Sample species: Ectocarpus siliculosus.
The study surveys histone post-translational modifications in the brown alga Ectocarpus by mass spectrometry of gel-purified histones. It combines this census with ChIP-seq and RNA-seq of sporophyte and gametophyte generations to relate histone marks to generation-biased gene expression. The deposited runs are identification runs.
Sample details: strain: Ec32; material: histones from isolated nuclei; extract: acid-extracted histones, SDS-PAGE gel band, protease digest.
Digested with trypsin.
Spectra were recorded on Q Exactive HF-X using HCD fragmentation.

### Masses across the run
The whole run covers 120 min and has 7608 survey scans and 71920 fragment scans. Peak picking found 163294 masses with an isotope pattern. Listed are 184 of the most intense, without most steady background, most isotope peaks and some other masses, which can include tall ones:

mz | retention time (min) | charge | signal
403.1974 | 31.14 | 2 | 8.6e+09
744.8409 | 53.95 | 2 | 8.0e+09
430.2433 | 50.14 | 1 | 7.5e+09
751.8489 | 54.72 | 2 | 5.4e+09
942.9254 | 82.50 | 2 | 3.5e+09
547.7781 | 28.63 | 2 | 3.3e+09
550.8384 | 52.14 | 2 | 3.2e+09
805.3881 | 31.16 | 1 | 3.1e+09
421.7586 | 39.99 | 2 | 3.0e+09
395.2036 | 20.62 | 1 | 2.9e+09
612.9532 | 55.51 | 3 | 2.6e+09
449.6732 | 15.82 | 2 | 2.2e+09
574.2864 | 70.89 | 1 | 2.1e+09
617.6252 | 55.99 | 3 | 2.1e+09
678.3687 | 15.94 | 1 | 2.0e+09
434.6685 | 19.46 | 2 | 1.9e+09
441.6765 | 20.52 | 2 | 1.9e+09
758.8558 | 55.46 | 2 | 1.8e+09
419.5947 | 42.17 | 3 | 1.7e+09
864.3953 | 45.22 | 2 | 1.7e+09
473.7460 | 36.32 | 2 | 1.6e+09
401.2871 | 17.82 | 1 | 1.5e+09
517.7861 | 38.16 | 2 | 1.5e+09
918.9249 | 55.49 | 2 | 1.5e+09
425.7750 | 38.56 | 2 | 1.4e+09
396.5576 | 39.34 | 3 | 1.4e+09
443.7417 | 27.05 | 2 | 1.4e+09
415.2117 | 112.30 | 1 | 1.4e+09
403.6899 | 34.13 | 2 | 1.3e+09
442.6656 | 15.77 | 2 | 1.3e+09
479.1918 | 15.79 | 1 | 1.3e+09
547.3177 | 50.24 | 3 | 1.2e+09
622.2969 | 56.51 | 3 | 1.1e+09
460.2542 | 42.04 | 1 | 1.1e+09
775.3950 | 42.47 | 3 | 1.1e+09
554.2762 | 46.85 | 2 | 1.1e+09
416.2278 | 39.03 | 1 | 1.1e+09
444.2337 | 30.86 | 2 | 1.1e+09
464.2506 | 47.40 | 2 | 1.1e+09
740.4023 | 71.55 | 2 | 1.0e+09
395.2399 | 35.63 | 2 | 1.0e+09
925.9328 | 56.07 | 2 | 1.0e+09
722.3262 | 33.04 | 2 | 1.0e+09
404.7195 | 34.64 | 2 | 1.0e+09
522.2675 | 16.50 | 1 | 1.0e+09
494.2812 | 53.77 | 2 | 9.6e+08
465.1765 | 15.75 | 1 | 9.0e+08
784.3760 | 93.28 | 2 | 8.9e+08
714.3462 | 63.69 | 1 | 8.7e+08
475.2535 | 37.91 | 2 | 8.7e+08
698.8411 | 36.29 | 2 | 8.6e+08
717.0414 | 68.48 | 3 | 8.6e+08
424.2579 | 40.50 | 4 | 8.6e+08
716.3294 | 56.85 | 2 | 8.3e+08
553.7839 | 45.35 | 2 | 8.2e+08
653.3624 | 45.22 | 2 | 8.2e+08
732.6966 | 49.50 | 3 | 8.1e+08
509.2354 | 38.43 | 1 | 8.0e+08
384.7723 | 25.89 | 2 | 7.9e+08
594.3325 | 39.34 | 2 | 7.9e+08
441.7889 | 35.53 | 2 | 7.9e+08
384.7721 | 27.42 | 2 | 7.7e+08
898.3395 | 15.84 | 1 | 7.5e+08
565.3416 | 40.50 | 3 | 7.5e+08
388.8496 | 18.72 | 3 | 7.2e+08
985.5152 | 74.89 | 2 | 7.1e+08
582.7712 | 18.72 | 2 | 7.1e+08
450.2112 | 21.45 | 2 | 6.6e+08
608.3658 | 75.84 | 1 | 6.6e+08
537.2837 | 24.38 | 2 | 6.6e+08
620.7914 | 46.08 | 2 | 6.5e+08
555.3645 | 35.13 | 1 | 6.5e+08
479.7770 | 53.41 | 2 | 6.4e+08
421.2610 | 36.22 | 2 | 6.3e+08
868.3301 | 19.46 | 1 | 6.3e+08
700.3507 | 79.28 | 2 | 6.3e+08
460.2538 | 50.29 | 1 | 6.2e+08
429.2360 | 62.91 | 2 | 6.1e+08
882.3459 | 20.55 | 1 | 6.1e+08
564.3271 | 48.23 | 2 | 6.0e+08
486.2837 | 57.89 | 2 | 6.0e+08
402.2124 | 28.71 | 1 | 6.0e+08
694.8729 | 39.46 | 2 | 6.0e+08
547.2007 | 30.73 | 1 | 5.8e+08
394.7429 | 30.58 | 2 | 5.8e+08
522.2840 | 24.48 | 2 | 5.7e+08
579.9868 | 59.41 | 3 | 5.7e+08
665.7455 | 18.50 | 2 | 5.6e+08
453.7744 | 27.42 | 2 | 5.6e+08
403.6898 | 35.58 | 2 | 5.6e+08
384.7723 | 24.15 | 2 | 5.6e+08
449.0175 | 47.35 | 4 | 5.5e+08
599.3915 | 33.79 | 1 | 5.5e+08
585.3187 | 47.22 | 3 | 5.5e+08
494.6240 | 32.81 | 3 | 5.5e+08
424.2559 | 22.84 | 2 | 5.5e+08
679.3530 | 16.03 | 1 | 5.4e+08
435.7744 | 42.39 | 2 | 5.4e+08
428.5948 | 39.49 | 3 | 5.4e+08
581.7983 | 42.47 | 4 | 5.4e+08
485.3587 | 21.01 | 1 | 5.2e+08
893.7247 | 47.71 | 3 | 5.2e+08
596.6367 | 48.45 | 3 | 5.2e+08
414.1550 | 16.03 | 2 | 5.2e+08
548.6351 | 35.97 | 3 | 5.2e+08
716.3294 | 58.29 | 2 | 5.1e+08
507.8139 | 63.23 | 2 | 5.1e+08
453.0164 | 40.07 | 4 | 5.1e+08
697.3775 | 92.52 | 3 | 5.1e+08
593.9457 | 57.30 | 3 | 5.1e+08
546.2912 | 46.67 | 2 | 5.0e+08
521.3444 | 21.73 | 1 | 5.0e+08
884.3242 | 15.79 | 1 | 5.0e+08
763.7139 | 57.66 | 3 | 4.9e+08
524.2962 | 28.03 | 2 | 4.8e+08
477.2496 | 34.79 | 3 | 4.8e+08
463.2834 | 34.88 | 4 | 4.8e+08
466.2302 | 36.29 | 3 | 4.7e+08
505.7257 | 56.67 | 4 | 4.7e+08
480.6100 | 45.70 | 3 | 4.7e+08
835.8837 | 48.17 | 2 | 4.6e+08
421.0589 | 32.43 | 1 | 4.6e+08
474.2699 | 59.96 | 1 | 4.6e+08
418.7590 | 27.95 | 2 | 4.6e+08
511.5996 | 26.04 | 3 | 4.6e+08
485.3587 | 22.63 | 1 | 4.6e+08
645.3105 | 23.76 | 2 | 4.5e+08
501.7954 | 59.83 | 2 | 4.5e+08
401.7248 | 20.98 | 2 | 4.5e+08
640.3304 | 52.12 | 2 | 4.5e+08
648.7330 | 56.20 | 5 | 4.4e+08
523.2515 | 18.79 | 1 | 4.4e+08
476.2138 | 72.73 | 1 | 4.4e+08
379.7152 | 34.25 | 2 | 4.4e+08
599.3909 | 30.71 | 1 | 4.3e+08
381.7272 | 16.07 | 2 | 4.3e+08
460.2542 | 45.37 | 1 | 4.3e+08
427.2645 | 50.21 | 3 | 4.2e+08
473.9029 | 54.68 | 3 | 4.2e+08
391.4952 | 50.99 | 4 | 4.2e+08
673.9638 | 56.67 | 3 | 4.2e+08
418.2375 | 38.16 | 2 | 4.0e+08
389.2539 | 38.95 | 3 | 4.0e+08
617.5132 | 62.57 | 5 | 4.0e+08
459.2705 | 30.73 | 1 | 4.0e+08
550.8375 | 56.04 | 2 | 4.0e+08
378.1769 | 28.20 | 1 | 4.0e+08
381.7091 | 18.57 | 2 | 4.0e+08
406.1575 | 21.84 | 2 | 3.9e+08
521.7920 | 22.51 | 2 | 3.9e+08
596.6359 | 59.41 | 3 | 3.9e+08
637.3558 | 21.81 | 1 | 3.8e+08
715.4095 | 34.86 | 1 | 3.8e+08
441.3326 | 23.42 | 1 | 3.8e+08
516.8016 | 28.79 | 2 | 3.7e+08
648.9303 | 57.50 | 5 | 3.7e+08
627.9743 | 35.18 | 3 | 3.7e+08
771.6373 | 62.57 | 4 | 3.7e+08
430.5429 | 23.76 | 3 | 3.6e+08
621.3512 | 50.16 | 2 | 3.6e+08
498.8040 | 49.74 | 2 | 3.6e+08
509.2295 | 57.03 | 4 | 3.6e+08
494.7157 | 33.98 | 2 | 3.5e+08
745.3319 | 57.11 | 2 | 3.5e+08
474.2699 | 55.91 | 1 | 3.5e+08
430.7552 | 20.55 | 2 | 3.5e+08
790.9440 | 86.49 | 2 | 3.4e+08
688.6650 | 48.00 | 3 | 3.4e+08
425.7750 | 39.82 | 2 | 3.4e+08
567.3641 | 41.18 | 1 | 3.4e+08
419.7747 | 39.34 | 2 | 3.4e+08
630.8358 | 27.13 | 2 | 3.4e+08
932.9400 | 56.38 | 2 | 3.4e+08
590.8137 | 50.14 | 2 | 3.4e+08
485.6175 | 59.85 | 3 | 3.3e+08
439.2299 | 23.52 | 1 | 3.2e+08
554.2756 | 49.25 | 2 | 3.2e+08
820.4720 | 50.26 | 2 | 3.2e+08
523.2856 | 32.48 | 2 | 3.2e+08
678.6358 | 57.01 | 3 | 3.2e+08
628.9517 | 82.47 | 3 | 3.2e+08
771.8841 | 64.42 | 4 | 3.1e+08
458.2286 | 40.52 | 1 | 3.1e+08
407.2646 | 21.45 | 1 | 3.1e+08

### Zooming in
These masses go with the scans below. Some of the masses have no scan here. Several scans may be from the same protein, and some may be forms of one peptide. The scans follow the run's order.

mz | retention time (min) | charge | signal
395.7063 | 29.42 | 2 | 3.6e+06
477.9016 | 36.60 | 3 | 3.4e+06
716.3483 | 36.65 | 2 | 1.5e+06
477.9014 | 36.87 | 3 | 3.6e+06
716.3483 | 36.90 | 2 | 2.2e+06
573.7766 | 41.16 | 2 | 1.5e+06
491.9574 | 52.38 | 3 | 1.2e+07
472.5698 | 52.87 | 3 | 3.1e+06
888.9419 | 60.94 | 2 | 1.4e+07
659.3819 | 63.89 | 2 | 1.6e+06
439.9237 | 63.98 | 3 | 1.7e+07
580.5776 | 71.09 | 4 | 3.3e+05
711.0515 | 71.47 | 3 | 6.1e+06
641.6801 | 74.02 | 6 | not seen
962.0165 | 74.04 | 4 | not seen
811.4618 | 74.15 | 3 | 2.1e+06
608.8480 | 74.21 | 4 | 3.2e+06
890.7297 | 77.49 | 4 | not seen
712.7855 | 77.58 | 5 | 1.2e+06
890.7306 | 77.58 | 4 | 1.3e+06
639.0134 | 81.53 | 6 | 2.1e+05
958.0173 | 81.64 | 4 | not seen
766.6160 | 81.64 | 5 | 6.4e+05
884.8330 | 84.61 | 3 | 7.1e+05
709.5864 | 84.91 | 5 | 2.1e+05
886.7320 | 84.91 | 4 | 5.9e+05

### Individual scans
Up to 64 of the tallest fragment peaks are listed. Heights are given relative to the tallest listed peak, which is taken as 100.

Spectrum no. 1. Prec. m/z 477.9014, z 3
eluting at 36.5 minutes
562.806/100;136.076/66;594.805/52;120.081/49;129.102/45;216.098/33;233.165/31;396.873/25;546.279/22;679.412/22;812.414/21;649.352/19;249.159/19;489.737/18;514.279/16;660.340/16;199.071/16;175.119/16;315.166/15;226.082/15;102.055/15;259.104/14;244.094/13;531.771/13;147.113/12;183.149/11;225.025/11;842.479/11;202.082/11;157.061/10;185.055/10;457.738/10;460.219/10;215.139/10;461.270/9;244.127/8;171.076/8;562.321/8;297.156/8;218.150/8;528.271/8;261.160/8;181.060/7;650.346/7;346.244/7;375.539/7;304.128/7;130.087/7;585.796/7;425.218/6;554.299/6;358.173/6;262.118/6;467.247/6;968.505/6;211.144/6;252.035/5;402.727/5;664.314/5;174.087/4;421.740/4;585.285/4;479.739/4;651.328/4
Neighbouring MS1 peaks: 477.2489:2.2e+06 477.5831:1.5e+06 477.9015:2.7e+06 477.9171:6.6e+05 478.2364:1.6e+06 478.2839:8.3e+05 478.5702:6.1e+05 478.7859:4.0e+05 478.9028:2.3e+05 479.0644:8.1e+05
Matches: {"NEPLEEM[Oxidation]LRER": 0.99}
Annotated peaks:
- 562.806: y9-CH4SO++
- 594.805: y9++
- 216.098: a2
- 396.873: y9+++
- 546.279: y8++
- 489.737: y7++
- 514.279: y8-CH4SO++
- 175.119: y1
- 226.082: b2-H2O
- 102.055: imm E
- 244.094: b2
- 457.738: y7-CH4SO++
- 585.796: y9-H2O++
- 425.218: y6++
Probably mixed in: LFNSGVYSTDKAK (3+), giving y1 147.113, y2 218.150, b2 261.160, y3 346.244, y4 461.270, y5 562.321, y6 649.352, y7 812.414, y9 968.505

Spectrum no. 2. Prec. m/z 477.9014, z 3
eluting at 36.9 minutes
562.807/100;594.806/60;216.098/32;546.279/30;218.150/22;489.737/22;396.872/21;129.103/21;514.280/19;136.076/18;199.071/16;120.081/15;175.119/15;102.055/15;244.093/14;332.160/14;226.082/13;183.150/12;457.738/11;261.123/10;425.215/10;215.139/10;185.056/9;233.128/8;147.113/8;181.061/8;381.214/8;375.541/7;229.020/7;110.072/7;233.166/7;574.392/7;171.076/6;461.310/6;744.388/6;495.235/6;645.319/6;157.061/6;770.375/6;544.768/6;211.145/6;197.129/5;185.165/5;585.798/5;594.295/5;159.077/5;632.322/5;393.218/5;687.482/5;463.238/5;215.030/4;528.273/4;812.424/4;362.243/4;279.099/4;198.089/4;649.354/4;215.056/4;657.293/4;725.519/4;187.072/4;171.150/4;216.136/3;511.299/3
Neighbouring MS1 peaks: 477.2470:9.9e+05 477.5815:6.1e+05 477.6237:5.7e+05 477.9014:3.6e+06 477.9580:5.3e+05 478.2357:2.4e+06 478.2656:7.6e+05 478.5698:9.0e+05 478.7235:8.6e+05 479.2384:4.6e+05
Same precursor as scan 1 and at about the same time. Shared peaks include scan 1's b2, y1, y6++, y7++, y8++, y9++ and y9+++.
Matches: {"NEPLEEM[Oxidation]LRER": 0.99}
Annotated peaks:
- 562.807: y9-CH4SO++
- 594.806: y9++
- 216.098: a2
- 546.279: y8++
- 489.737: y7++
- 396.872: y9+++
- 514.280: y8-CH4SO++
- 175.119: y1
- 102.055: imm E
- 244.093: b2
- 226.082: b2-H2O
- 457.738: y7-CH4SO++
- 425.215: y6++
- 585.798: y9-H2O++
- 393.218: y6-CH4SO++
Probably mixed in: SSGKDGIVLLVSKK (3+), giving y1 147.113, y3 362.243, y4 461.310, y5 574.392, b7 645.319, b8 744.388

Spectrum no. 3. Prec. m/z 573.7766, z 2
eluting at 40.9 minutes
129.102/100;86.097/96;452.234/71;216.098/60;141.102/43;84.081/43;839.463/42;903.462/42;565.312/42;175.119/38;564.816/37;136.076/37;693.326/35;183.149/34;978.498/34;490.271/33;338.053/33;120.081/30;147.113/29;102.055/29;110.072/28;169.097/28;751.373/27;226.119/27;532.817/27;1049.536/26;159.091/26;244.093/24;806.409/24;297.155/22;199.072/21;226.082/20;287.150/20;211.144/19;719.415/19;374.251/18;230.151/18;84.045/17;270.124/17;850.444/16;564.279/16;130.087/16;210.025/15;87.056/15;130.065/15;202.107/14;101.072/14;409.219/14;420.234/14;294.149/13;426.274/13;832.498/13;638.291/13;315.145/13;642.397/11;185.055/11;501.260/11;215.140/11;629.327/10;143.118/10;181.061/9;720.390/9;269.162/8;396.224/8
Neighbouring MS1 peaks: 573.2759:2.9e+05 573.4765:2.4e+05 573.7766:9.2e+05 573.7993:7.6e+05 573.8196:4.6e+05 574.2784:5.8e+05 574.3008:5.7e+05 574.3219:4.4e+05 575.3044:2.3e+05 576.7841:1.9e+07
Relative to scan 1, this peptide measures about 285.14 Da lighter. Recurring here: scan 1's b2 and y1. Moved by the same mass, divided by the ion's charge: that scan's y9++ to 452.234 (y7++ here).
Matches: {"NEPLEEM[Oxidation]LR": 0.99}
Annotated peaks:
- 86.097: imm L/I
- 452.234: y7++
- 216.098: a2
- 839.463: y7-CH4SO
- 903.462: y7
- 175.119: y1
- 693.326: y5
- 102.055: imm E
- 244.093: b2
- 806.409: y6
- 226.082: b2-H2O
- 84.045: imm E-H2O
- 564.279: y4
- 87.056: a1
- 420.234: y7-CH4SO++
- 629.327: y5-CH4SO

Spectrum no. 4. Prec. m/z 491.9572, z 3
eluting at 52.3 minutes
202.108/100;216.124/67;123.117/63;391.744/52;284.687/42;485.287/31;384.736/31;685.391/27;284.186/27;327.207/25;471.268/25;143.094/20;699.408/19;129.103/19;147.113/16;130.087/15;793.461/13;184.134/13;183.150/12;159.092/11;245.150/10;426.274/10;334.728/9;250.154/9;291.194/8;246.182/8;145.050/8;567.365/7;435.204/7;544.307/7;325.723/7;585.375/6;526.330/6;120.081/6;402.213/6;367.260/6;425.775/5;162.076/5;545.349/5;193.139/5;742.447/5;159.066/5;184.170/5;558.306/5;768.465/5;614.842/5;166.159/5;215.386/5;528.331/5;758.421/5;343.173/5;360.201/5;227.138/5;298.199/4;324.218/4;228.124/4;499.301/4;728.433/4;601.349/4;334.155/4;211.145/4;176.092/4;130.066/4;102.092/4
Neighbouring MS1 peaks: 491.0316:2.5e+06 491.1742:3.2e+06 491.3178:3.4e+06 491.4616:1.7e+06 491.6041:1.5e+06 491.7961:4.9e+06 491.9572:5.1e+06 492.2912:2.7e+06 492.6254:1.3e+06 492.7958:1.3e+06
Matches: {"REGKPITFWLVK": 0.90}
Annotated peaks:
- 471.268: b4
- 129.103: y1-H2O
- 147.113: y1
- 130.087: y1-NH3
- 793.461: y6
- 159.092: imm W
- 246.182: y2
- 120.081: imm F
- 545.349: y4
- 558.306: b9++
- 614.842: b10++
- 343.173: b3

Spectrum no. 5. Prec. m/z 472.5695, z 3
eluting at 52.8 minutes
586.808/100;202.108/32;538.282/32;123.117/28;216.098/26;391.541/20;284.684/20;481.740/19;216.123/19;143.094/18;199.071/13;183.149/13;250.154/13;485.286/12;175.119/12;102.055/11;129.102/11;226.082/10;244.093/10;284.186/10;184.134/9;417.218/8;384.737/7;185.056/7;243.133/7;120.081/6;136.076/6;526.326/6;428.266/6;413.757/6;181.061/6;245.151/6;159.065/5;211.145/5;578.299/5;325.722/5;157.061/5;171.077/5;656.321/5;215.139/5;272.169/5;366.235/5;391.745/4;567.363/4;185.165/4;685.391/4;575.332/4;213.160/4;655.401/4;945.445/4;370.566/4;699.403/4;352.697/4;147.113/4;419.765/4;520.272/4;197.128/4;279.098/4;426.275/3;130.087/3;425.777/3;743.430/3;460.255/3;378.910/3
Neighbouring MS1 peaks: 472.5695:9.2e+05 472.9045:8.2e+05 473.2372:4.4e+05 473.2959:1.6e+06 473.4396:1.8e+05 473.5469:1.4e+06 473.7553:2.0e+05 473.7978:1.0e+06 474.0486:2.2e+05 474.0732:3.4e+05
Compared with scan 1, this peptide measures about 16.00 Da lighter. Shared peaks include scan 1's b2 and y1. Moved by the same mass, divided by the ion's charge: scan 1's y6++ to 417.218, y7++ to 481.740, y8++ to 538.282, y9++ to 586.808, y9+++ to 391.541.
Matches: {"NEPLEEMLRER": 0.99}
Annotated peaks:
- 586.808: y9++
- 538.282: y8++
- 216.098: a2
- 391.541: y9+++
- 481.740: y7++
- 175.119: y1
- 102.055: imm E
- 226.082: b2-H2O
- 244.093: b2
- 417.218: y6++
- 578.299: y9-NH3++
- 945.445: y7-NH3
- 352.697: y5++

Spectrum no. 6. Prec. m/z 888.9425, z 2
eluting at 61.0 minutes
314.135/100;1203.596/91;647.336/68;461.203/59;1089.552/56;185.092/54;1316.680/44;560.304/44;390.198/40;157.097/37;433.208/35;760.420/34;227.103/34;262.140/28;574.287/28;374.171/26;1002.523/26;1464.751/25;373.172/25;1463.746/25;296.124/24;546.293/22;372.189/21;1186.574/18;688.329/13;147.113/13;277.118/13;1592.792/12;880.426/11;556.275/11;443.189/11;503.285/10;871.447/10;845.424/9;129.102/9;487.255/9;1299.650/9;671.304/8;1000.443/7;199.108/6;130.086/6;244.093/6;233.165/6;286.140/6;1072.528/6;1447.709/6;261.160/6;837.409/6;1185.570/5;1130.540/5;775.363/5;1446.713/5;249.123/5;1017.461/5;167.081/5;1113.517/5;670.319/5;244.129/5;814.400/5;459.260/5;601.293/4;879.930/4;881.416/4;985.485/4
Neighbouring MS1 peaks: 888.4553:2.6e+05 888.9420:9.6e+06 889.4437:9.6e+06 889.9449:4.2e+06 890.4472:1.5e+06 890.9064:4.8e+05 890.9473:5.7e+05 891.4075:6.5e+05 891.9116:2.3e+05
Matches: {"SPEFLNSNQLSGIQDK": 0.99}
Annotated peaks:
- 314.135: b3
- 1203.596: y11
- 647.336: y6
- 461.203: b4
- 1089.552: y10
- 185.092: b2
- 1316.680: y12
- 560.304: y5
- 390.198: y3
- 157.097: a2
- 433.208: a4
- 760.420: y7
- 227.103: int PE
- 262.140: y2
- 574.287: b5
- 374.171: int PEF
- 1002.523: y9
- 1464.751: y13 isotope
- 373.172: y3-NH3
- 1463.746: y13
- 296.124: b3-H2O
- 546.293: a5
- 372.189: y3-H2O
- 1186.574: y11-NH3
- 688.329: b6
- 147.113: y1
- 277.118: int EF
- 1592.792: y14
- 880.426: prec-NH3++
- 556.275: b5-H2O
- 443.189: b4-H2O
- 503.285: y4
- 871.447: y8-NH3
- 845.424: y15++
- 129.102: y1-H2O
- 487.255: int PEFL
- 1299.650: y12-NH3
- 671.304: b6-NH3
- 1000.443: b9-NH3
- 199.108: int PE-CO
- 130.086: y1-NH3
- 244.093: int QD
- 233.165: int FL-CO
- 286.140: a3
- 1072.528: y10-NH3
- 1447.709: y13-NH3 isotope
- 261.160: int FL
- 1130.540: b10
- 775.363: b7
- 1446.713: y13-NH3
- 249.123: int EF-CO
- 1017.461: b9
- 167.081: b2-H2O
- 1113.517: b10-NH3
- 670.319: b6-H2O
- 244.129: y2-H2O
- 879.930: prec-H2O++

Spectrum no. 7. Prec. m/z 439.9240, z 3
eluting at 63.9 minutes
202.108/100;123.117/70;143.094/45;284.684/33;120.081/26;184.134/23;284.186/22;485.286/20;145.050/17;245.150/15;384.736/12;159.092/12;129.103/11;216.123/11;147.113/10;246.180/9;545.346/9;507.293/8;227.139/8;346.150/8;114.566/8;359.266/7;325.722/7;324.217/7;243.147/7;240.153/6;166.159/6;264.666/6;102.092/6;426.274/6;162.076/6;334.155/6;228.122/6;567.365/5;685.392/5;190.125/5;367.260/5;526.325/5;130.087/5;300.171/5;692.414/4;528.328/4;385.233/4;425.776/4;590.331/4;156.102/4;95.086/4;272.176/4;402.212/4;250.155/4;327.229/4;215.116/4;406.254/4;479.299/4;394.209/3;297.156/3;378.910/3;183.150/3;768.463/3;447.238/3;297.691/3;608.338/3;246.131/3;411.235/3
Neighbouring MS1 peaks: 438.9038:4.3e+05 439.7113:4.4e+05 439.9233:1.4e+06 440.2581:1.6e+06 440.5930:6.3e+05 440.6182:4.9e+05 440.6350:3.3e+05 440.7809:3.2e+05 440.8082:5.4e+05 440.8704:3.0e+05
Compared with scan 4, the neutral mass is about 156.10 Da lighter. Shared peaks include that scan's y1, y2 and y4.
Matches: {"EGKPITFWLVK": 0.99}
Annotated peaks:
- 120.081: imm F
- 159.092: imm W
- 129.103: y1-H2O
- 147.113: y1
- 246.180: y2
- 545.346: y4
- 507.293: b5-H2O
- 359.266: y3
- 264.666: y4-NH3++
- 130.087: y1-NH3
- 692.414: y5
- 394.209: b4-H2O
- 297.156: b3-H2O
- 608.338: b6-H2O

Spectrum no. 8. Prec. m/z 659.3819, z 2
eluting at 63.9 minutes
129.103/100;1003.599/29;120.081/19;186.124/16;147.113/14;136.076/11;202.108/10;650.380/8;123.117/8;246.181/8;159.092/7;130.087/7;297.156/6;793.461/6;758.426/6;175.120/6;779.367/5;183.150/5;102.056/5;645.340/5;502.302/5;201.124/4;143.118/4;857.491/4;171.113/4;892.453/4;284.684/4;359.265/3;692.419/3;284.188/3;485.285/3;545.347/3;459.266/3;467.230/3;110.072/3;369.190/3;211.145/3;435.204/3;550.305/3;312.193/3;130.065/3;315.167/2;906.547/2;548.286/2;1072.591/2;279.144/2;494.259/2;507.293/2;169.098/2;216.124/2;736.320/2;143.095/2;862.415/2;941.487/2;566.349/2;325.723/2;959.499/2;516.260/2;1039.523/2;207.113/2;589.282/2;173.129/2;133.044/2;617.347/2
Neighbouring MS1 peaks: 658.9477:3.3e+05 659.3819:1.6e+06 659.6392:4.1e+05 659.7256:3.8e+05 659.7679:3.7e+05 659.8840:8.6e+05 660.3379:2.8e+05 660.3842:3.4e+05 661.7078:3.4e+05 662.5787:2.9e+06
The same neutral mass as scan 7, in a different charge state and at about the same time. Shared peaks include scan 7's y1, y2, y3, y4 and y5.
Matches: {"EGKPITFWLVK": 0.99}
Annotated peaks:
- 129.103: y1-H2O
- 1003.599: y8
- 120.081: imm F
- 147.113: y1
- 650.380: prec-H2O++
- 246.181: y2
- 159.092: imm W
- 130.087: y1-NH3
- 297.156: b3-H2O
- 793.461: y6
- 758.426: int PITFWL
- 102.056: a1
- 645.340: int PITFW
- 502.302: y8++
- 359.265: y3
- 692.419: y5
- 545.347: y4
- 435.204: int TFW
- 312.193: int PIT
- 315.167: b3
- 906.547: y7
- 548.286: int ITFW
- 1072.591: b9
- 507.293: b5-H2O
- 941.487: b8-H2O
- 566.349: y9++
- 959.499: b8

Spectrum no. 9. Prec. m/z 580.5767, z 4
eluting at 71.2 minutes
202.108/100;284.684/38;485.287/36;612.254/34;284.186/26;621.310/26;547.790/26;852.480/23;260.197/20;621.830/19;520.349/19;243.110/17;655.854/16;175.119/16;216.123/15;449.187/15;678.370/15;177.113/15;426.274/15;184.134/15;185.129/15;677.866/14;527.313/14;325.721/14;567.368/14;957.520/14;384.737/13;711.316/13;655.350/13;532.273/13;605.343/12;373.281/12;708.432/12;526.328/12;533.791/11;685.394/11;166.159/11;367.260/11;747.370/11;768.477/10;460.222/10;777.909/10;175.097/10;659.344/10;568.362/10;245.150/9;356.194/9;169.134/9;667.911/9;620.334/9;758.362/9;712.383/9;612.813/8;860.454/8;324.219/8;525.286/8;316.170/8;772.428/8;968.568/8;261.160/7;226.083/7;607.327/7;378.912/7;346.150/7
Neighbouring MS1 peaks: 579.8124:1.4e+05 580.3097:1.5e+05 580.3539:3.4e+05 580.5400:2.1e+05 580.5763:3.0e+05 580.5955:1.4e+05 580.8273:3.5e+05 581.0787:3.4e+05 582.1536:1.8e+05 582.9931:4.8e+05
Matches: {"NQLKPVNYHFIIGSSTFLLK": 0.99}
Annotated peaks:
- 547.790: b9++
- 852.480: y8
- 260.197: y2
- 520.349: y4
- 243.110: b2
- 678.370: b11++ isotope
- 677.866: b11++
- 957.520: b8
- 373.281: y3
- 708.432: y6
- 356.194: b3
- 612.813: b10-NH3++
- 226.083: b2-NH3

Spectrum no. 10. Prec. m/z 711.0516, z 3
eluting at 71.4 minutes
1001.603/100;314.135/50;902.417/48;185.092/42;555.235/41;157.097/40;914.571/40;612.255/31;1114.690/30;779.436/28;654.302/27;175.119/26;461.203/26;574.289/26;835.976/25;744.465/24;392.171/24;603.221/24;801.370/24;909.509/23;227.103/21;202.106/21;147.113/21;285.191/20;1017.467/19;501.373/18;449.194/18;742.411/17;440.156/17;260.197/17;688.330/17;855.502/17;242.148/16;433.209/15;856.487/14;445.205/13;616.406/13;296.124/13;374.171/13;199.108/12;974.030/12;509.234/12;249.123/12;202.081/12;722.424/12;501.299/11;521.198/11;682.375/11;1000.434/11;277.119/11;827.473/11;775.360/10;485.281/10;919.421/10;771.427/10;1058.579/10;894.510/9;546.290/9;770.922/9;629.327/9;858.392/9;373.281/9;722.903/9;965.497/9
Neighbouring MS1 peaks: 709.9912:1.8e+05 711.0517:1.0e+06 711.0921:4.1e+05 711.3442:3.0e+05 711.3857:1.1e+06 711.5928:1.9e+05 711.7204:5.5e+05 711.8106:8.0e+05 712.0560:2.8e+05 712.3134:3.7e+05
Relative to scan 6, this peptide measures about 354.26 Da heavier. The peaks in common include that scan's b2, b3, b4, b5, b6, b7, b9 and y1. Shifted by that mass: scan 6's y2 to 616.406 (y5 here), y3 to 744.465 (y6 here), y5 to 914.571 (y8 here), y6 to 1001.603 (y9 here), y7 to 1114.690 (y10 here).
Matches: {"SPEFLNSNQLSGIQDKLLK": 0.98}
Annotated peaks:
- 1001.603: y9
- 314.135: b3
- 185.092: b2
- 157.097: a2
- 914.571: y8
- 1114.690: y10
- 779.436: y14++
- 461.203: b4
- 574.289: b5
- 835.976: y15++
- 744.465: y6
- 909.509: y16++
- 227.103: int PE
- 147.113: y1
- 1017.467: b9
- 501.373: y4
- 260.197: y2
- 688.330: b6
- 242.148: int QL
- 433.209: a4
- 616.406: y5
- 296.124: b3-H2O
- 374.171: int PEF
- 199.108: int PE-CO
- 974.030: y17++
- 249.123: int EF-CO
- 202.081: int NS
- 501.299: y9++
- 1000.434: b9-NH3
- 277.119: int EF
- 827.473: y15-NH3++
- 775.360: b7
- 771.427: y14-NH3++ isotope
- 546.290: a5
- 770.922: y14-NH3++
- 373.281: y3

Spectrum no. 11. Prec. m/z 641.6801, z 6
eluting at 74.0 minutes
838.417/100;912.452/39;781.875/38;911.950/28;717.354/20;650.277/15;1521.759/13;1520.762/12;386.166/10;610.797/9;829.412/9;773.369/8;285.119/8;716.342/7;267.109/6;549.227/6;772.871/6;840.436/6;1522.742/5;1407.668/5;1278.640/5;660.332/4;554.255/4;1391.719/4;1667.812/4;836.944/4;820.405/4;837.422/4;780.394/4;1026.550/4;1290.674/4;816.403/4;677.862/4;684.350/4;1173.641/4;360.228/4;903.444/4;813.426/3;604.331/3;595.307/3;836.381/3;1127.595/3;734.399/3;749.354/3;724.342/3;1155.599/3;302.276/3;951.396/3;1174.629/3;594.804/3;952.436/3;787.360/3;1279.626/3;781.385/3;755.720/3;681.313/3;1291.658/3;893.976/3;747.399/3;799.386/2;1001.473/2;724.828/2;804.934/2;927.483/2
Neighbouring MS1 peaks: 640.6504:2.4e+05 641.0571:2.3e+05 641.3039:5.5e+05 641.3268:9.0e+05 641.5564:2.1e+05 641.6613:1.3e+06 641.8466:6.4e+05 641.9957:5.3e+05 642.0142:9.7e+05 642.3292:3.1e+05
Matches: {"LNQLKPVNYHFIIGSSTFLLKNEPLEEM[Oxidation]LRER": 0.90}
Annotated peaks:
- 716.342: y11++
- 836.944: y13++
- 780.394: y12++
- 677.862: b11++
- 684.350: y11-CH4SO++
- 604.331: b10++
- 595.307: y9++ isotope
- 734.399: b12++
- 594.804: y9++
- 755.720: y19+++
- 804.934: y13-CH4SO++

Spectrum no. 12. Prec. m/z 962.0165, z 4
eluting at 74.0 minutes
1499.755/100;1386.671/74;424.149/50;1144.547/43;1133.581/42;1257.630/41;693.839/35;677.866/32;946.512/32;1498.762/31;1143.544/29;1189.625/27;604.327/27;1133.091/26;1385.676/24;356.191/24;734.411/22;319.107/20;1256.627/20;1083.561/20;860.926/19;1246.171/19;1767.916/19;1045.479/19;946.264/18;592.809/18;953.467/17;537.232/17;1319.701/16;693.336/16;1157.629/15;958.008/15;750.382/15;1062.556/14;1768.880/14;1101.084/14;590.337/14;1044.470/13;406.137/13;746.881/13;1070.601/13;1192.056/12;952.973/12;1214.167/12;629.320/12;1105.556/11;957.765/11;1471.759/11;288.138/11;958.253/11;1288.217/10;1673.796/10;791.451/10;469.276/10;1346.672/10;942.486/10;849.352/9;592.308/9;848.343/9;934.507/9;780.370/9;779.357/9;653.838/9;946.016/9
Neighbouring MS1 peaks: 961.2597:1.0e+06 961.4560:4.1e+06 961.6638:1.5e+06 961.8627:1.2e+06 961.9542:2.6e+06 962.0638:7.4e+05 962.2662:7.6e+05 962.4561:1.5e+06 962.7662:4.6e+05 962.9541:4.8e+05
Same neutral mass as scan 11, at another charge and at about the same time. The peaks in common include scan 11's b10++, b11++ and b12++.
Matches: {"LNQLKPVNYHFIIGSSTFLLKNEPLEEM[Oxidation]LRER": 0.90}
Annotated peaks:
- 677.866: b11++
- 946.512: prec-CH4SO++++ 2nd isotope
- 1189.625: y20++
- 604.327: b10++
- 1133.091: y19++
- 356.191: b3
- 734.411: b12++
- 1083.561: y27+++
- 1246.171: y21++
- 1767.916: y14-H2O
- 946.264: prec-CH4SO++++ isotope
- 1319.701: y22++
- 1157.629: y20-CH4SO++
- 958.008: y15-H2O++
- 1101.084: y19-CH4SO++
- 1070.601: b9
- 1214.167: y21-CH4SO++
- 957.765: prec-NH3++++
- 469.276: b4
- 946.016: prec-CH4SO++++

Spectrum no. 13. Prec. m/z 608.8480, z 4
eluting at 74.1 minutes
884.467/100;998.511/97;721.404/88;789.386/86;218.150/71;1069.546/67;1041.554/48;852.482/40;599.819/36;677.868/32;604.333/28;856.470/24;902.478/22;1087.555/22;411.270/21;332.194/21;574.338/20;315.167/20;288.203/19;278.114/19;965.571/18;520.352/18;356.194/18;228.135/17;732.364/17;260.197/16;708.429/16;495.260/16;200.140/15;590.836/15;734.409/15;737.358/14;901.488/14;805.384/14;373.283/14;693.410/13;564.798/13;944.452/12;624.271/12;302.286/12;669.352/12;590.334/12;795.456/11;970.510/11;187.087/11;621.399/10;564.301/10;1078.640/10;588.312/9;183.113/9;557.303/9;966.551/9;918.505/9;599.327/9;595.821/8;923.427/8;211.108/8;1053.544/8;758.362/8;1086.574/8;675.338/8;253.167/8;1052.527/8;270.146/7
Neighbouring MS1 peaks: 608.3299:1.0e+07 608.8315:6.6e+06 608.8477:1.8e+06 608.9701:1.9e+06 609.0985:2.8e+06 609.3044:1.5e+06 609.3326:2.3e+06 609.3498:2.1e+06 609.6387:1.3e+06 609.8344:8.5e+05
Against scan 9, this peptide measures about 113.09 Da heavier. Shared peaks include scan 9's y2, y3, y4, y6 and y8. Shifted by that mass, divided by the ion's charge: that scan's b2 to 356.194 (b3 here), b9++ to 604.333 (b10++ here), b11++ to 734.409 (b12++ here).
Matches: {"LNQLKPVNYHFIIGSSTFLLK": 0.99}
Annotated peaks:
- 852.482: y8
- 677.868: b11++
- 604.333: b10++
- 965.571: y9
- 520.352: y4
- 356.194: b3
- 228.135: b2
- 260.197: y2
- 708.429: y6
- 200.140: a2
- 734.409: b12++
- 373.283: y3
- 669.352: b11-NH3++
- 795.456: y7
- 621.399: y5
- 1078.640: y10
- 918.505: y16++
- 595.821: b10-NH3++
- 211.108: b2-NH3
- 758.362: int PVNYHF
Probably mixed in: IM[Oxidation]AEYIWIGGSGQDLR (3+), giving y2 288.203, y5 588.312, b5 624.271, y7 732.364, b6 737.358, y8 789.386

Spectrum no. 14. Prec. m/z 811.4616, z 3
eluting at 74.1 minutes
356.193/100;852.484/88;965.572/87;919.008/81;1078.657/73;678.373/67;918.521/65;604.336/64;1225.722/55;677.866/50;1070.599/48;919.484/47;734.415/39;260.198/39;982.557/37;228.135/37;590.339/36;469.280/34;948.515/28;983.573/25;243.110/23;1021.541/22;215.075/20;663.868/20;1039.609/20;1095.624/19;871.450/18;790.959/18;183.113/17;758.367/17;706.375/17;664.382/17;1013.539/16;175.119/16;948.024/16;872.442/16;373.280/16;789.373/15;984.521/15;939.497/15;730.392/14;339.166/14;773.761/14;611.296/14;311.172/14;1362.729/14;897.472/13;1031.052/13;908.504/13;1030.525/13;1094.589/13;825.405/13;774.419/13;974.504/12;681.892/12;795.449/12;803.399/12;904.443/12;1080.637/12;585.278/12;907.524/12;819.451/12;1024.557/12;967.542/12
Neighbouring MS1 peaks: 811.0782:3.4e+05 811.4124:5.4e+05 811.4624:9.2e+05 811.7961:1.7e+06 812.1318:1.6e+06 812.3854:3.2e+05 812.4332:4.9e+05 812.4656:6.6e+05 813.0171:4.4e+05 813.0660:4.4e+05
Same neutral mass as scan 13, at another charge and at about the same time. Recurring here: scan 13's b12++, y2, y3, y7, y8, y9, y10 and y16++.
Matches: {"LNQLKPVNYHFIIGSSTFLLK": 0.99}
Annotated peaks:
- 356.193: b3
- 852.484: y8
- 965.572: y9
- 1078.657: y10
- 678.373: b11++ isotope
- 918.521: y16++
- 604.336: b10++
- 1225.722: y11
- 677.866: b11++
- 1070.599: b9
- 734.415: b12++
- 260.198: y2
- 982.557: y17++
- 228.135: b2
- 469.280: b4
- 948.515: b17-NH3++
- 243.110: int NQ
- 1021.541: b18-H2O++
- 790.959: b13++
- 758.367: int PVNYHF
- 948.024: b17-H2O++
- 373.280: y3
- 339.166: b3-NH3
- 611.296: int PVNYH
- 311.172: int PVN
- 897.472: b16-H2O++
- 681.892: y12++
- 795.449: y7
- 907.524: b8
- 819.451: b14++

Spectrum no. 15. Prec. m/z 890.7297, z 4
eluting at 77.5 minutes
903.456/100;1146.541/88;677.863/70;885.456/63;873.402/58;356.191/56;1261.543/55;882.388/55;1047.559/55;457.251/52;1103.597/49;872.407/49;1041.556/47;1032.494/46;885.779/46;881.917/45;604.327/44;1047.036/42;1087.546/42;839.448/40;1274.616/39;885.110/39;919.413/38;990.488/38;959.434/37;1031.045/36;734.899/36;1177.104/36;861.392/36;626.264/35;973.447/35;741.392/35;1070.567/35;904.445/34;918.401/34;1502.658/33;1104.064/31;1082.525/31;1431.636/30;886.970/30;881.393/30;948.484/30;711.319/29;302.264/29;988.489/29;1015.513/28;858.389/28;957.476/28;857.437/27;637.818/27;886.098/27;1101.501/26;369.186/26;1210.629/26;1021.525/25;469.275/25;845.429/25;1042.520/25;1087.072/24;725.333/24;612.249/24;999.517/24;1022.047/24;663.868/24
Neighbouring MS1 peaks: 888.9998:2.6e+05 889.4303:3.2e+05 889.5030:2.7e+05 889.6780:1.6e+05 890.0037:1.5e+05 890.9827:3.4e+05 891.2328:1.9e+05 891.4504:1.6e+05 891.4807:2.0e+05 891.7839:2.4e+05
Compared with scan 12, this peptide measures about 285.15 Da lighter. The peaks in common include that scan's b3, b4, b10++ and b11++. Shifted by that mass, divided by the ion's charge: that scan's y20++ to 1047.036 (y18++ here), y21++ to 1103.597 (y19++ here), y22++ to 1177.104 (y20++ here), y27+++ to 988.489 (y25+++ here).
Matches: {"LNQLKPVNYHFIIGSSTFLLKNEPLEEM[Oxidation]LR": 0.90}
Annotated peaks:
- 903.456: y7
- 1146.541: y9
- 677.863: b11++
- 885.456: y7-H2O
- 356.191: b3
- 1103.597: y19++
- 1032.494: y8
- 604.327: b10++
- 1047.036: y18++
- 1274.616: y10
- 885.110: y22+++
- 990.488: y17++
- 1177.104: y20++
- 948.484: b17-NH3++
- 988.489: y25+++
- 637.818: y10++
- 1210.629: y10-CH4SO
- 1021.525: b18-H2O++
- 469.275: b4
- 1087.072: b19++
- 1022.047: b18-NH3++

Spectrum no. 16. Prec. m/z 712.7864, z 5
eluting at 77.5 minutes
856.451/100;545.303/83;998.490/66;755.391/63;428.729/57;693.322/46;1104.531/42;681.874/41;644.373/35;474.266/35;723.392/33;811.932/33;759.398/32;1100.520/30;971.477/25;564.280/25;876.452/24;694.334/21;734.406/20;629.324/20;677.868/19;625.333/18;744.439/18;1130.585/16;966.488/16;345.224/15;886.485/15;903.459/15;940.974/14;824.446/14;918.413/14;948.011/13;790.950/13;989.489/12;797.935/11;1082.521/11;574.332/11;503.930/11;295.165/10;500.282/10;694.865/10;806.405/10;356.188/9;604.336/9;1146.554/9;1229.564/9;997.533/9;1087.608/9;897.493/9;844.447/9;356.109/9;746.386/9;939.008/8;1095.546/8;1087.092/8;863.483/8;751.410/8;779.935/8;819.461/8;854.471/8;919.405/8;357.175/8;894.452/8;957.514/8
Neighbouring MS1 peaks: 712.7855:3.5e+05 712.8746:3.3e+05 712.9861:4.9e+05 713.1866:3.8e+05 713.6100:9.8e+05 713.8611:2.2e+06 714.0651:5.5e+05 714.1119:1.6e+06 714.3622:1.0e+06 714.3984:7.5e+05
Same neutral mass as scan 15, in a different charge state and at about the same time. The peaks in common include that scan's b10++, b11++, b19++, y7 and y9.
Matches: {"LNQLKPVNYHFIIGSSTFLLKNEPLEEM[Oxidation]LR": 0.90}
Annotated peaks:
- 693.322: y5
- 564.280: y4
- 734.406: b12++
- 629.324: y5-CH4SO
- 677.868: b11++
- 886.485: b23+++
- 903.459: y7
- 824.446: y13++
- 948.011: b17-H2O++
- 790.950: b13++
- 500.282: y4-CH4SO
- 806.405: y6
- 604.336: b10++
- 1146.554: y9
- 897.493: b16-H2O++
- 1087.092: b19++
- 819.461: b14++
- 854.471: b15-NH3++
Probably mixed in: KLNAFGLKFDDLM[Oxidation]IEEDPDVAEAVR (4+), giving y3 345.224, y4 474.266, y5 545.303, b5 574.332, y6 644.373, b7 744.439, y7 759.398, y8 856.451, y9 971.477, y10 1100.520, y11 1229.564

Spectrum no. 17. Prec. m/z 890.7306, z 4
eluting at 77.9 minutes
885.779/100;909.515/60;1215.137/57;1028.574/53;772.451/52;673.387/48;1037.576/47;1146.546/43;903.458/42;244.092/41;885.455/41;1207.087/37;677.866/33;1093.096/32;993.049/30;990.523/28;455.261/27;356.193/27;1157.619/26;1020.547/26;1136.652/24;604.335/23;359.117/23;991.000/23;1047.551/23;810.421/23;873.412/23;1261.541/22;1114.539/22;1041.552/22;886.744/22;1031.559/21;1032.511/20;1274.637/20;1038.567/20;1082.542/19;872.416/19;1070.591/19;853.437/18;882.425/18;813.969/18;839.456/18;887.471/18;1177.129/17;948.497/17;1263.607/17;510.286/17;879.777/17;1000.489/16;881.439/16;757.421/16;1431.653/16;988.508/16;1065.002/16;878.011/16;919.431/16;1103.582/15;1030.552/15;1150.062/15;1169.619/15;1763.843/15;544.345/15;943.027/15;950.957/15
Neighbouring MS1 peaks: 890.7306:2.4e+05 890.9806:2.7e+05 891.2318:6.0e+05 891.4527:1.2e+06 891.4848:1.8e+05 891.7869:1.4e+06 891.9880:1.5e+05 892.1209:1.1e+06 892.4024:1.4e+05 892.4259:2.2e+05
Same neutral mass as scan 16, at another charge and at about the same time. The peaks in common include that scan's b10++, b11++, y7 and y9.
Matches: {"LNQLKPVNYHFIIGSSTFLLKNEPLEEM[Oxidation]LR": 0.90}
Annotated peaks:
- 1146.546: y9
- 903.458: y7
- 885.455: y7-H2O
- 677.866: b11++
- 990.523: y17++
- 356.193: b3
- 604.335: b10++
- 1032.511: y8
- 1274.637: y10
- 1082.542: y9-CH4SO
- 1070.591: b9
- 839.456: y7-CH4SO
- 1177.129: y20++
- 948.497: b17-NH3++
- 988.508: y25+++
- 1103.582: y19++
- 1030.552: b18++
Probably mixed in: NEDEEATEKLYTLVQHVEVANIK (3+), giving b2 244.092, b3 359.117, y5 544.345, y6 673.387, y7 772.451, y8 909.515, y9 1037.576, b15 1763.843

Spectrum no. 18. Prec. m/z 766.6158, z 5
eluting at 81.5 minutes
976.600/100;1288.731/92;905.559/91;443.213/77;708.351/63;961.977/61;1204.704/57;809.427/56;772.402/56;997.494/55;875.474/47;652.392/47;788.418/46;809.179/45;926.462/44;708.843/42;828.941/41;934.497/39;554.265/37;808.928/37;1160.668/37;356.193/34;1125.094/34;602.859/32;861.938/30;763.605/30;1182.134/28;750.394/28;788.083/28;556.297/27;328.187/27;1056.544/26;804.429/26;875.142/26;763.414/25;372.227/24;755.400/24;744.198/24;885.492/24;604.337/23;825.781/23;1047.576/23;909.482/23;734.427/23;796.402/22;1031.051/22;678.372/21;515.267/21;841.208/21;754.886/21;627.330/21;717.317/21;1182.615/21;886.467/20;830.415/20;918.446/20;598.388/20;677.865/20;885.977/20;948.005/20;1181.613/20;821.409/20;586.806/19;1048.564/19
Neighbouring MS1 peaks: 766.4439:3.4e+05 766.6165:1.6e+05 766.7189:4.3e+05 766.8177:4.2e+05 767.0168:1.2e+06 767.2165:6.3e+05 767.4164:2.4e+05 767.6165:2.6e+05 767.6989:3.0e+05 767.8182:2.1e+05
Against scan 12, the neutral mass is about 15.99 Da lighter. Recurring here: scan 12's b3, b10++ and b11++. Moved by the same mass, divided by the ion's charge: scan 12's y19++ to 1125.094, y20++ to 1181.613.
Matches: {"LNQLKPVNYHFIIGSSTFLLKNEPLEEMLRER": 0.90}
Annotated peaks:
- 708.351: y11++
- 772.402: y12++
- 788.418: y20+++ isotope
- 828.941: y13++
- 356.193: b3
- 1125.094: y19++
- 750.394: y19+++
- 788.083: y20+++
- 885.492: y14++
- 604.337: b10++
- 825.781: y21+++
- 678.372: b11++ isotope
- 515.267: y12+++
- 677.865: b11++
- 948.005: b17-H2O++
- 1181.613: y20++
- 586.806: y9++

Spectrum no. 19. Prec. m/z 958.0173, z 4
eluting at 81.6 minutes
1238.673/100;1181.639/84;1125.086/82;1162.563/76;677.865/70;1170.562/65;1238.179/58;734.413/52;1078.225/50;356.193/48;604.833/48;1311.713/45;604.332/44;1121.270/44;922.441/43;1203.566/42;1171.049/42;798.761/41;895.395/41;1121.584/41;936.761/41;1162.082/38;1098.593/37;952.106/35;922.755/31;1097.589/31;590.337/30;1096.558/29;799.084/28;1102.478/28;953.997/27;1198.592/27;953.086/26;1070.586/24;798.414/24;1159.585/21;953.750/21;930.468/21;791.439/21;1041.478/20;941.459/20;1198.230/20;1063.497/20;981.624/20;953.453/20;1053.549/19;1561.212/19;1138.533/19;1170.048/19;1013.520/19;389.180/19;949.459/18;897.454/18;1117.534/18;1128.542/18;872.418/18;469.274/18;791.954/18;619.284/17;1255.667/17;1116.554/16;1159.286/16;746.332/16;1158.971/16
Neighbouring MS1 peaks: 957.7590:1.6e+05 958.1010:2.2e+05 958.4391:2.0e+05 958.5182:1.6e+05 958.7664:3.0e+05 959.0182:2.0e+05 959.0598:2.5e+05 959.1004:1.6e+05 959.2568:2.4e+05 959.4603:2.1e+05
Same neutral mass as scan 18, in a different charge state and at about the same time. Shared peaks include scan 18's b3, b10++, b11++, y19++ and y20++.
Matches: {"LNQLKPVNYHFIIGSSTFLLKNEPLEEMLRER": 0.90}
Annotated peaks:
- 1238.673: y21++ isotope
- 1181.639: y20++
- 1125.086: y19++
- 677.865: b11++
- 1238.179: y21++
- 734.413: b12++
- 1078.225: y27+++
- 356.193: b3
- 604.833: b10++ isotope
- 1311.713: y22++
- 604.332: b10++
- 1096.558: y18++
- 953.997: prec-NH3++++ isotope
- 1070.586: b9
- 953.750: prec-NH3++++
- 469.274: b4
- 1116.554: y19-NH3++

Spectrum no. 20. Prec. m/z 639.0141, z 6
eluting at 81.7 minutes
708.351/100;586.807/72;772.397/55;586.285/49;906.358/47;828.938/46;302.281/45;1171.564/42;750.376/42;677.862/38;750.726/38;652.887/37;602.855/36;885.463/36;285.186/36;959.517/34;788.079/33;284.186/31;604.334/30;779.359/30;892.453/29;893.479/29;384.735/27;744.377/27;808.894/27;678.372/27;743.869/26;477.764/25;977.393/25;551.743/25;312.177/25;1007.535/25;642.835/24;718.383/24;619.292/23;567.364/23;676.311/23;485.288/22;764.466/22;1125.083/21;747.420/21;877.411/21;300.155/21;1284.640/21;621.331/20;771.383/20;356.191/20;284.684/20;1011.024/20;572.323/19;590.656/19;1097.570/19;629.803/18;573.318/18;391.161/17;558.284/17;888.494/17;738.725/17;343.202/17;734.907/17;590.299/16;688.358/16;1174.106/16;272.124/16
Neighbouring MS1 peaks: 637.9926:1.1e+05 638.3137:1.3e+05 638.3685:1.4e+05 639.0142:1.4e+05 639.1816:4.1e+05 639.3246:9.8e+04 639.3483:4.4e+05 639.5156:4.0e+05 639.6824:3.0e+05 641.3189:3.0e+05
The same neutral mass as scan 19, in a different charge state and at about the same time. Shared peaks include scan 19's b3, b10++, b11++ and y19++.
Matches: {"LNQLKPVNYHFIIGSSTFLLKNEPLEEMLRER": 0.90}
Annotated peaks:
- 708.351: y11++
- 586.807: y9++
- 772.397: y12++
- 828.938: y13++
- 677.862: b11++
- 788.079: y20+++
- 604.334: b10++
- 1125.083: y19++
- 1284.640: y10-NH3
- 356.191: b3
- 590.656: y14+++

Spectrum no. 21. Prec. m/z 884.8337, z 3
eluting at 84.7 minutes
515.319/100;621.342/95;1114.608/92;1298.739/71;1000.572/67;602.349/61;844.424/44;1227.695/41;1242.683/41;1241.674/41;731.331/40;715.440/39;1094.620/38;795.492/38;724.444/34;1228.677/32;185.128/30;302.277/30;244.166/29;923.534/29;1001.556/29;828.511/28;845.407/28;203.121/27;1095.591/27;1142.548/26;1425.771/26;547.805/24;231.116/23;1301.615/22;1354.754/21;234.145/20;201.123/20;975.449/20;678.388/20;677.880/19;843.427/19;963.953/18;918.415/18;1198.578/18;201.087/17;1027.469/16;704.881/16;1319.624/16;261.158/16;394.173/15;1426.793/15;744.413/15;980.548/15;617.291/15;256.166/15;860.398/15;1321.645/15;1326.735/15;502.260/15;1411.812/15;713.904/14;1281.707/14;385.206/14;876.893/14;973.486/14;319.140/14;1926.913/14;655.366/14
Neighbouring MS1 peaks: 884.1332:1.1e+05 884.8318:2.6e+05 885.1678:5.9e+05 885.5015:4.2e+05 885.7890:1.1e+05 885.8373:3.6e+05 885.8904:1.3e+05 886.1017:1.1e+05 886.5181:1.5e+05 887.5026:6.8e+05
Matches: {"LRLQNVAQGNFIALNGDILSPLASK": 0.99}
Annotated peaks:
- 515.319: y5
- 621.342: b11++
- 1114.608: y11
- 1298.739: y13
- 1000.572: y10
- 602.349: y6
- 1227.695: y12
- 1242.683: b11 isotope
- 1241.674: b11
- 715.440: y7
- 1094.620: b10
- 795.492: b7
- 724.444: b6
- 185.128: int IA
- 923.534: b8
- 828.511: y8
- 1425.771: b13
- 547.805: b10++
- 1354.754: b12
- 234.145: y2
- 201.123: y4-NH3++
- 678.388: b12++ isotope
- 677.880: b12++
- 704.881: b13-NH3++
- 261.158: int FI
- 980.548: b9
- 1326.735: prec++
- 1411.812: y14
- 1281.707: y13-NH3
- 319.140: int GNF

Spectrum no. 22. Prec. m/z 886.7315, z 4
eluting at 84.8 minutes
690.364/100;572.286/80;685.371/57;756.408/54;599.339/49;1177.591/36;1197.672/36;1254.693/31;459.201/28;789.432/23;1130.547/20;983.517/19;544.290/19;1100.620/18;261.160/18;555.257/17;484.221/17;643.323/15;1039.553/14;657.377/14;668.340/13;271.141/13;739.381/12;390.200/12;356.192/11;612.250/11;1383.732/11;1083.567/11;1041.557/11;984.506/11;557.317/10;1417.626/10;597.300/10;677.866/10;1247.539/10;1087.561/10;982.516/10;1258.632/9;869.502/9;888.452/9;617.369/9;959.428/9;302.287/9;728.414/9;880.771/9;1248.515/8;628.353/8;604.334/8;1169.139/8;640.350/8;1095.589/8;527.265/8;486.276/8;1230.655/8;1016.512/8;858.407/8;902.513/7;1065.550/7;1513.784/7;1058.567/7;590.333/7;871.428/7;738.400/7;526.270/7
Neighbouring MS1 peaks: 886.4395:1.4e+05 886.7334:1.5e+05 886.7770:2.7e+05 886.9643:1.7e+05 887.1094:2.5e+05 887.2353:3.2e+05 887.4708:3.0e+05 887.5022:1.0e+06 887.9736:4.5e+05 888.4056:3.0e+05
Relative to scan 15, this peptide measures about 15.99 Da lighter. Recurring here: that scan's b3, b10++ and b11++. Moved by the same mass, divided by the ion's charge: that scan's y8 to 1016.512, y9 to 1130.547, y10 to 1258.632, y19++ to 1095.589.
Matches: {"LNQLKPVNYHFIIGSSTFLLKNEPLEEMLR": 0.60}
Annotated peaks:
- 1130.547: y9
- 356.192: b3
- 677.866: b11++
- 982.516: y17++
- 1258.632: y10
- 604.334: b10++
- 1169.139: y20++
- 1095.589: y19++
- 1016.512: y8

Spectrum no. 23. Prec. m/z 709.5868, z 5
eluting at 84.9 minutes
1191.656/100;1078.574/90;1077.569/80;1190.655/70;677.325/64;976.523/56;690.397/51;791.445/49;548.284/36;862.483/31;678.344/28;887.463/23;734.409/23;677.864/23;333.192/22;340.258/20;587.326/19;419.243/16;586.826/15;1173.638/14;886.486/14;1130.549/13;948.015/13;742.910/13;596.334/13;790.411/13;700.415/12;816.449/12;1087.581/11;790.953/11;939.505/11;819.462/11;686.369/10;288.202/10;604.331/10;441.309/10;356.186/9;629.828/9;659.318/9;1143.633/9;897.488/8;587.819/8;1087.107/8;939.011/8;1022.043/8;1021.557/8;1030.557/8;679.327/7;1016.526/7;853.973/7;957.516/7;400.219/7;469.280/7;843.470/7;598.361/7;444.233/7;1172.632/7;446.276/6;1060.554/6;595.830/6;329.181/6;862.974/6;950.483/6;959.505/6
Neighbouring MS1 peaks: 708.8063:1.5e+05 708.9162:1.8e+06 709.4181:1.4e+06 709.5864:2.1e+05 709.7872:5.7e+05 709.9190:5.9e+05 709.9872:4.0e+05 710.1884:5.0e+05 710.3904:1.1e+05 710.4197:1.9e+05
Against scan 15, the neutral mass is about 15.99 Da lighter. The peaks in common include that scan's b3, b4, b10++ and b11++. Shifted by that mass, divided by the ion's charge: that scan's y7 to 887.463, y9 to 1130.549, y10++ to 629.828.
Matches: {"LNQLKPVNYHFIIGSSTFLLKNEPLEEMLR": 0.99}
Annotated peaks:
- 1078.574: b19-NH3++
- 677.325: y5
- 548.284: y4
- 887.463: y7
- 734.409: b12++
- 677.864: b11++
- 419.243: y3
- 886.486: b23+++
- 1130.549: y9
- 948.015: b17-H2O++
- 742.910: y12++
- 790.411: y6
- 816.449: y13++
- 790.953: b13++
- 819.462: b14++
- 686.369: y11++
- 288.202: y2
- 604.331: b10++
- 356.186: b3
- 629.828: y10++
- 659.318: y5-H2O
- 1143.633: b20++
- 897.488: b16-H2O++
- 1087.107: b19++
- 1022.043: b18-NH3++
- 1021.557: b18-H2O++
- 1030.557: b18++
- 853.973: b15-H2O++
- 469.280: b4
- 843.470: b22+++
- 444.233: y7++
- 862.974: b15++
Probably mixed in: LILTNATPFLWK (2+), giving y2 333.192, b3 340.258, b4 441.309, y3 446.276, y5 690.397, y6 791.445, y7 862.483, y8 976.523, y9 1077.569, y10 1190.655

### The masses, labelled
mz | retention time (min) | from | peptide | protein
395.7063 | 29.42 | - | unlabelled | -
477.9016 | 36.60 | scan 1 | NEPLEEM[Oxidation]LRER | ycf54
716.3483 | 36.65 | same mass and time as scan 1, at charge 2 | NEPLEEM[Oxidation]LRER | ycf54
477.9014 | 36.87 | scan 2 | NEPLEEM[Oxidation]LRER | ycf54
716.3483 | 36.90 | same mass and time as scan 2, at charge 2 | NEPLEEM[Oxidation]LRER | ycf54
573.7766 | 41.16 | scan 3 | NEPLEEM[Oxidation]LR | ycf54
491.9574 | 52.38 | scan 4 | REGKPITFWLVK | ycf54
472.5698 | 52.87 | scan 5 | NEPLEEMLRER | ycf54
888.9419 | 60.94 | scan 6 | SPEFLNSNQLSGIQDK | ycf54
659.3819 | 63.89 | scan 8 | EGKPITFWLVK | ycf54
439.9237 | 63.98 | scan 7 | EGKPITFWLVK | ycf54
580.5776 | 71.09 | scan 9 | NQLKPVNYHFIIGSSTFLLK | ycf54
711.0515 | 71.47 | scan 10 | SPEFLNSNQLSGIQDKLLK | ycf54
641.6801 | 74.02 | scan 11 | LNQLKPVNYHFIIGSSTFLLKNEPLEEM[Oxidation]LRER | ycf54
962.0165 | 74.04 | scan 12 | LNQLKPVNYHFIIGSSTFLLKNEPLEEM[Oxidation]LRER | ycf54
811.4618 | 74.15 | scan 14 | LNQLKPVNYHFIIGSSTFLLK | ycf54
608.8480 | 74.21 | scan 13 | LNQLKPVNYHFIIGSSTFLLK | ycf54
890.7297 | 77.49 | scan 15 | LNQLKPVNYHFIIGSSTFLLKNEPLEEM[Oxidation]LR | ycf54
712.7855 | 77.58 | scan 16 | LNQLKPVNYHFIIGSSTFLLKNEPLEEM[Oxidation]LR | ycf54
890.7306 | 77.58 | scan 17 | LNQLKPVNYHFIIGSSTFLLKNEPLEEM[Oxidation]LR | ycf54
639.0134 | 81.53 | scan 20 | LNQLKPVNYHFIIGSSTFLLKNEPLEEMLRER | ycf54
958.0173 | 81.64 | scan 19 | LNQLKPVNYHFIIGSSTFLLKNEPLEEMLRER | ycf54
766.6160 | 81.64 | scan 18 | LNQLKPVNYHFIIGSSTFLLKNEPLEEMLRER | ycf54
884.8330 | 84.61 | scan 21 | LRLQNVAQGNFIALNGDILSPLASK | ycf54
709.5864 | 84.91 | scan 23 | LNQLKPVNYHFIIGSSTFLLKNEPLEEMLR | ycf54
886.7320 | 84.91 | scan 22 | LNQLKPVNYHFIIGSSTFLLKNEPLEEMLR (uncertain) | ycf54, if the peptide is right

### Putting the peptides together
- Scans 1, 2, 3, 4, 5, 6, 7, 8, 9, 10, 11, 12, 13, 14, 15, 16, 17, 18, 19, 20, 21 and 23: 11 peptides of Uncharacterized protein ycf54 (ycf54, D1J778). These scans cover residues 53-84, 90-120 and 144-168 of its 172 residues. Scan 22 may belong here too.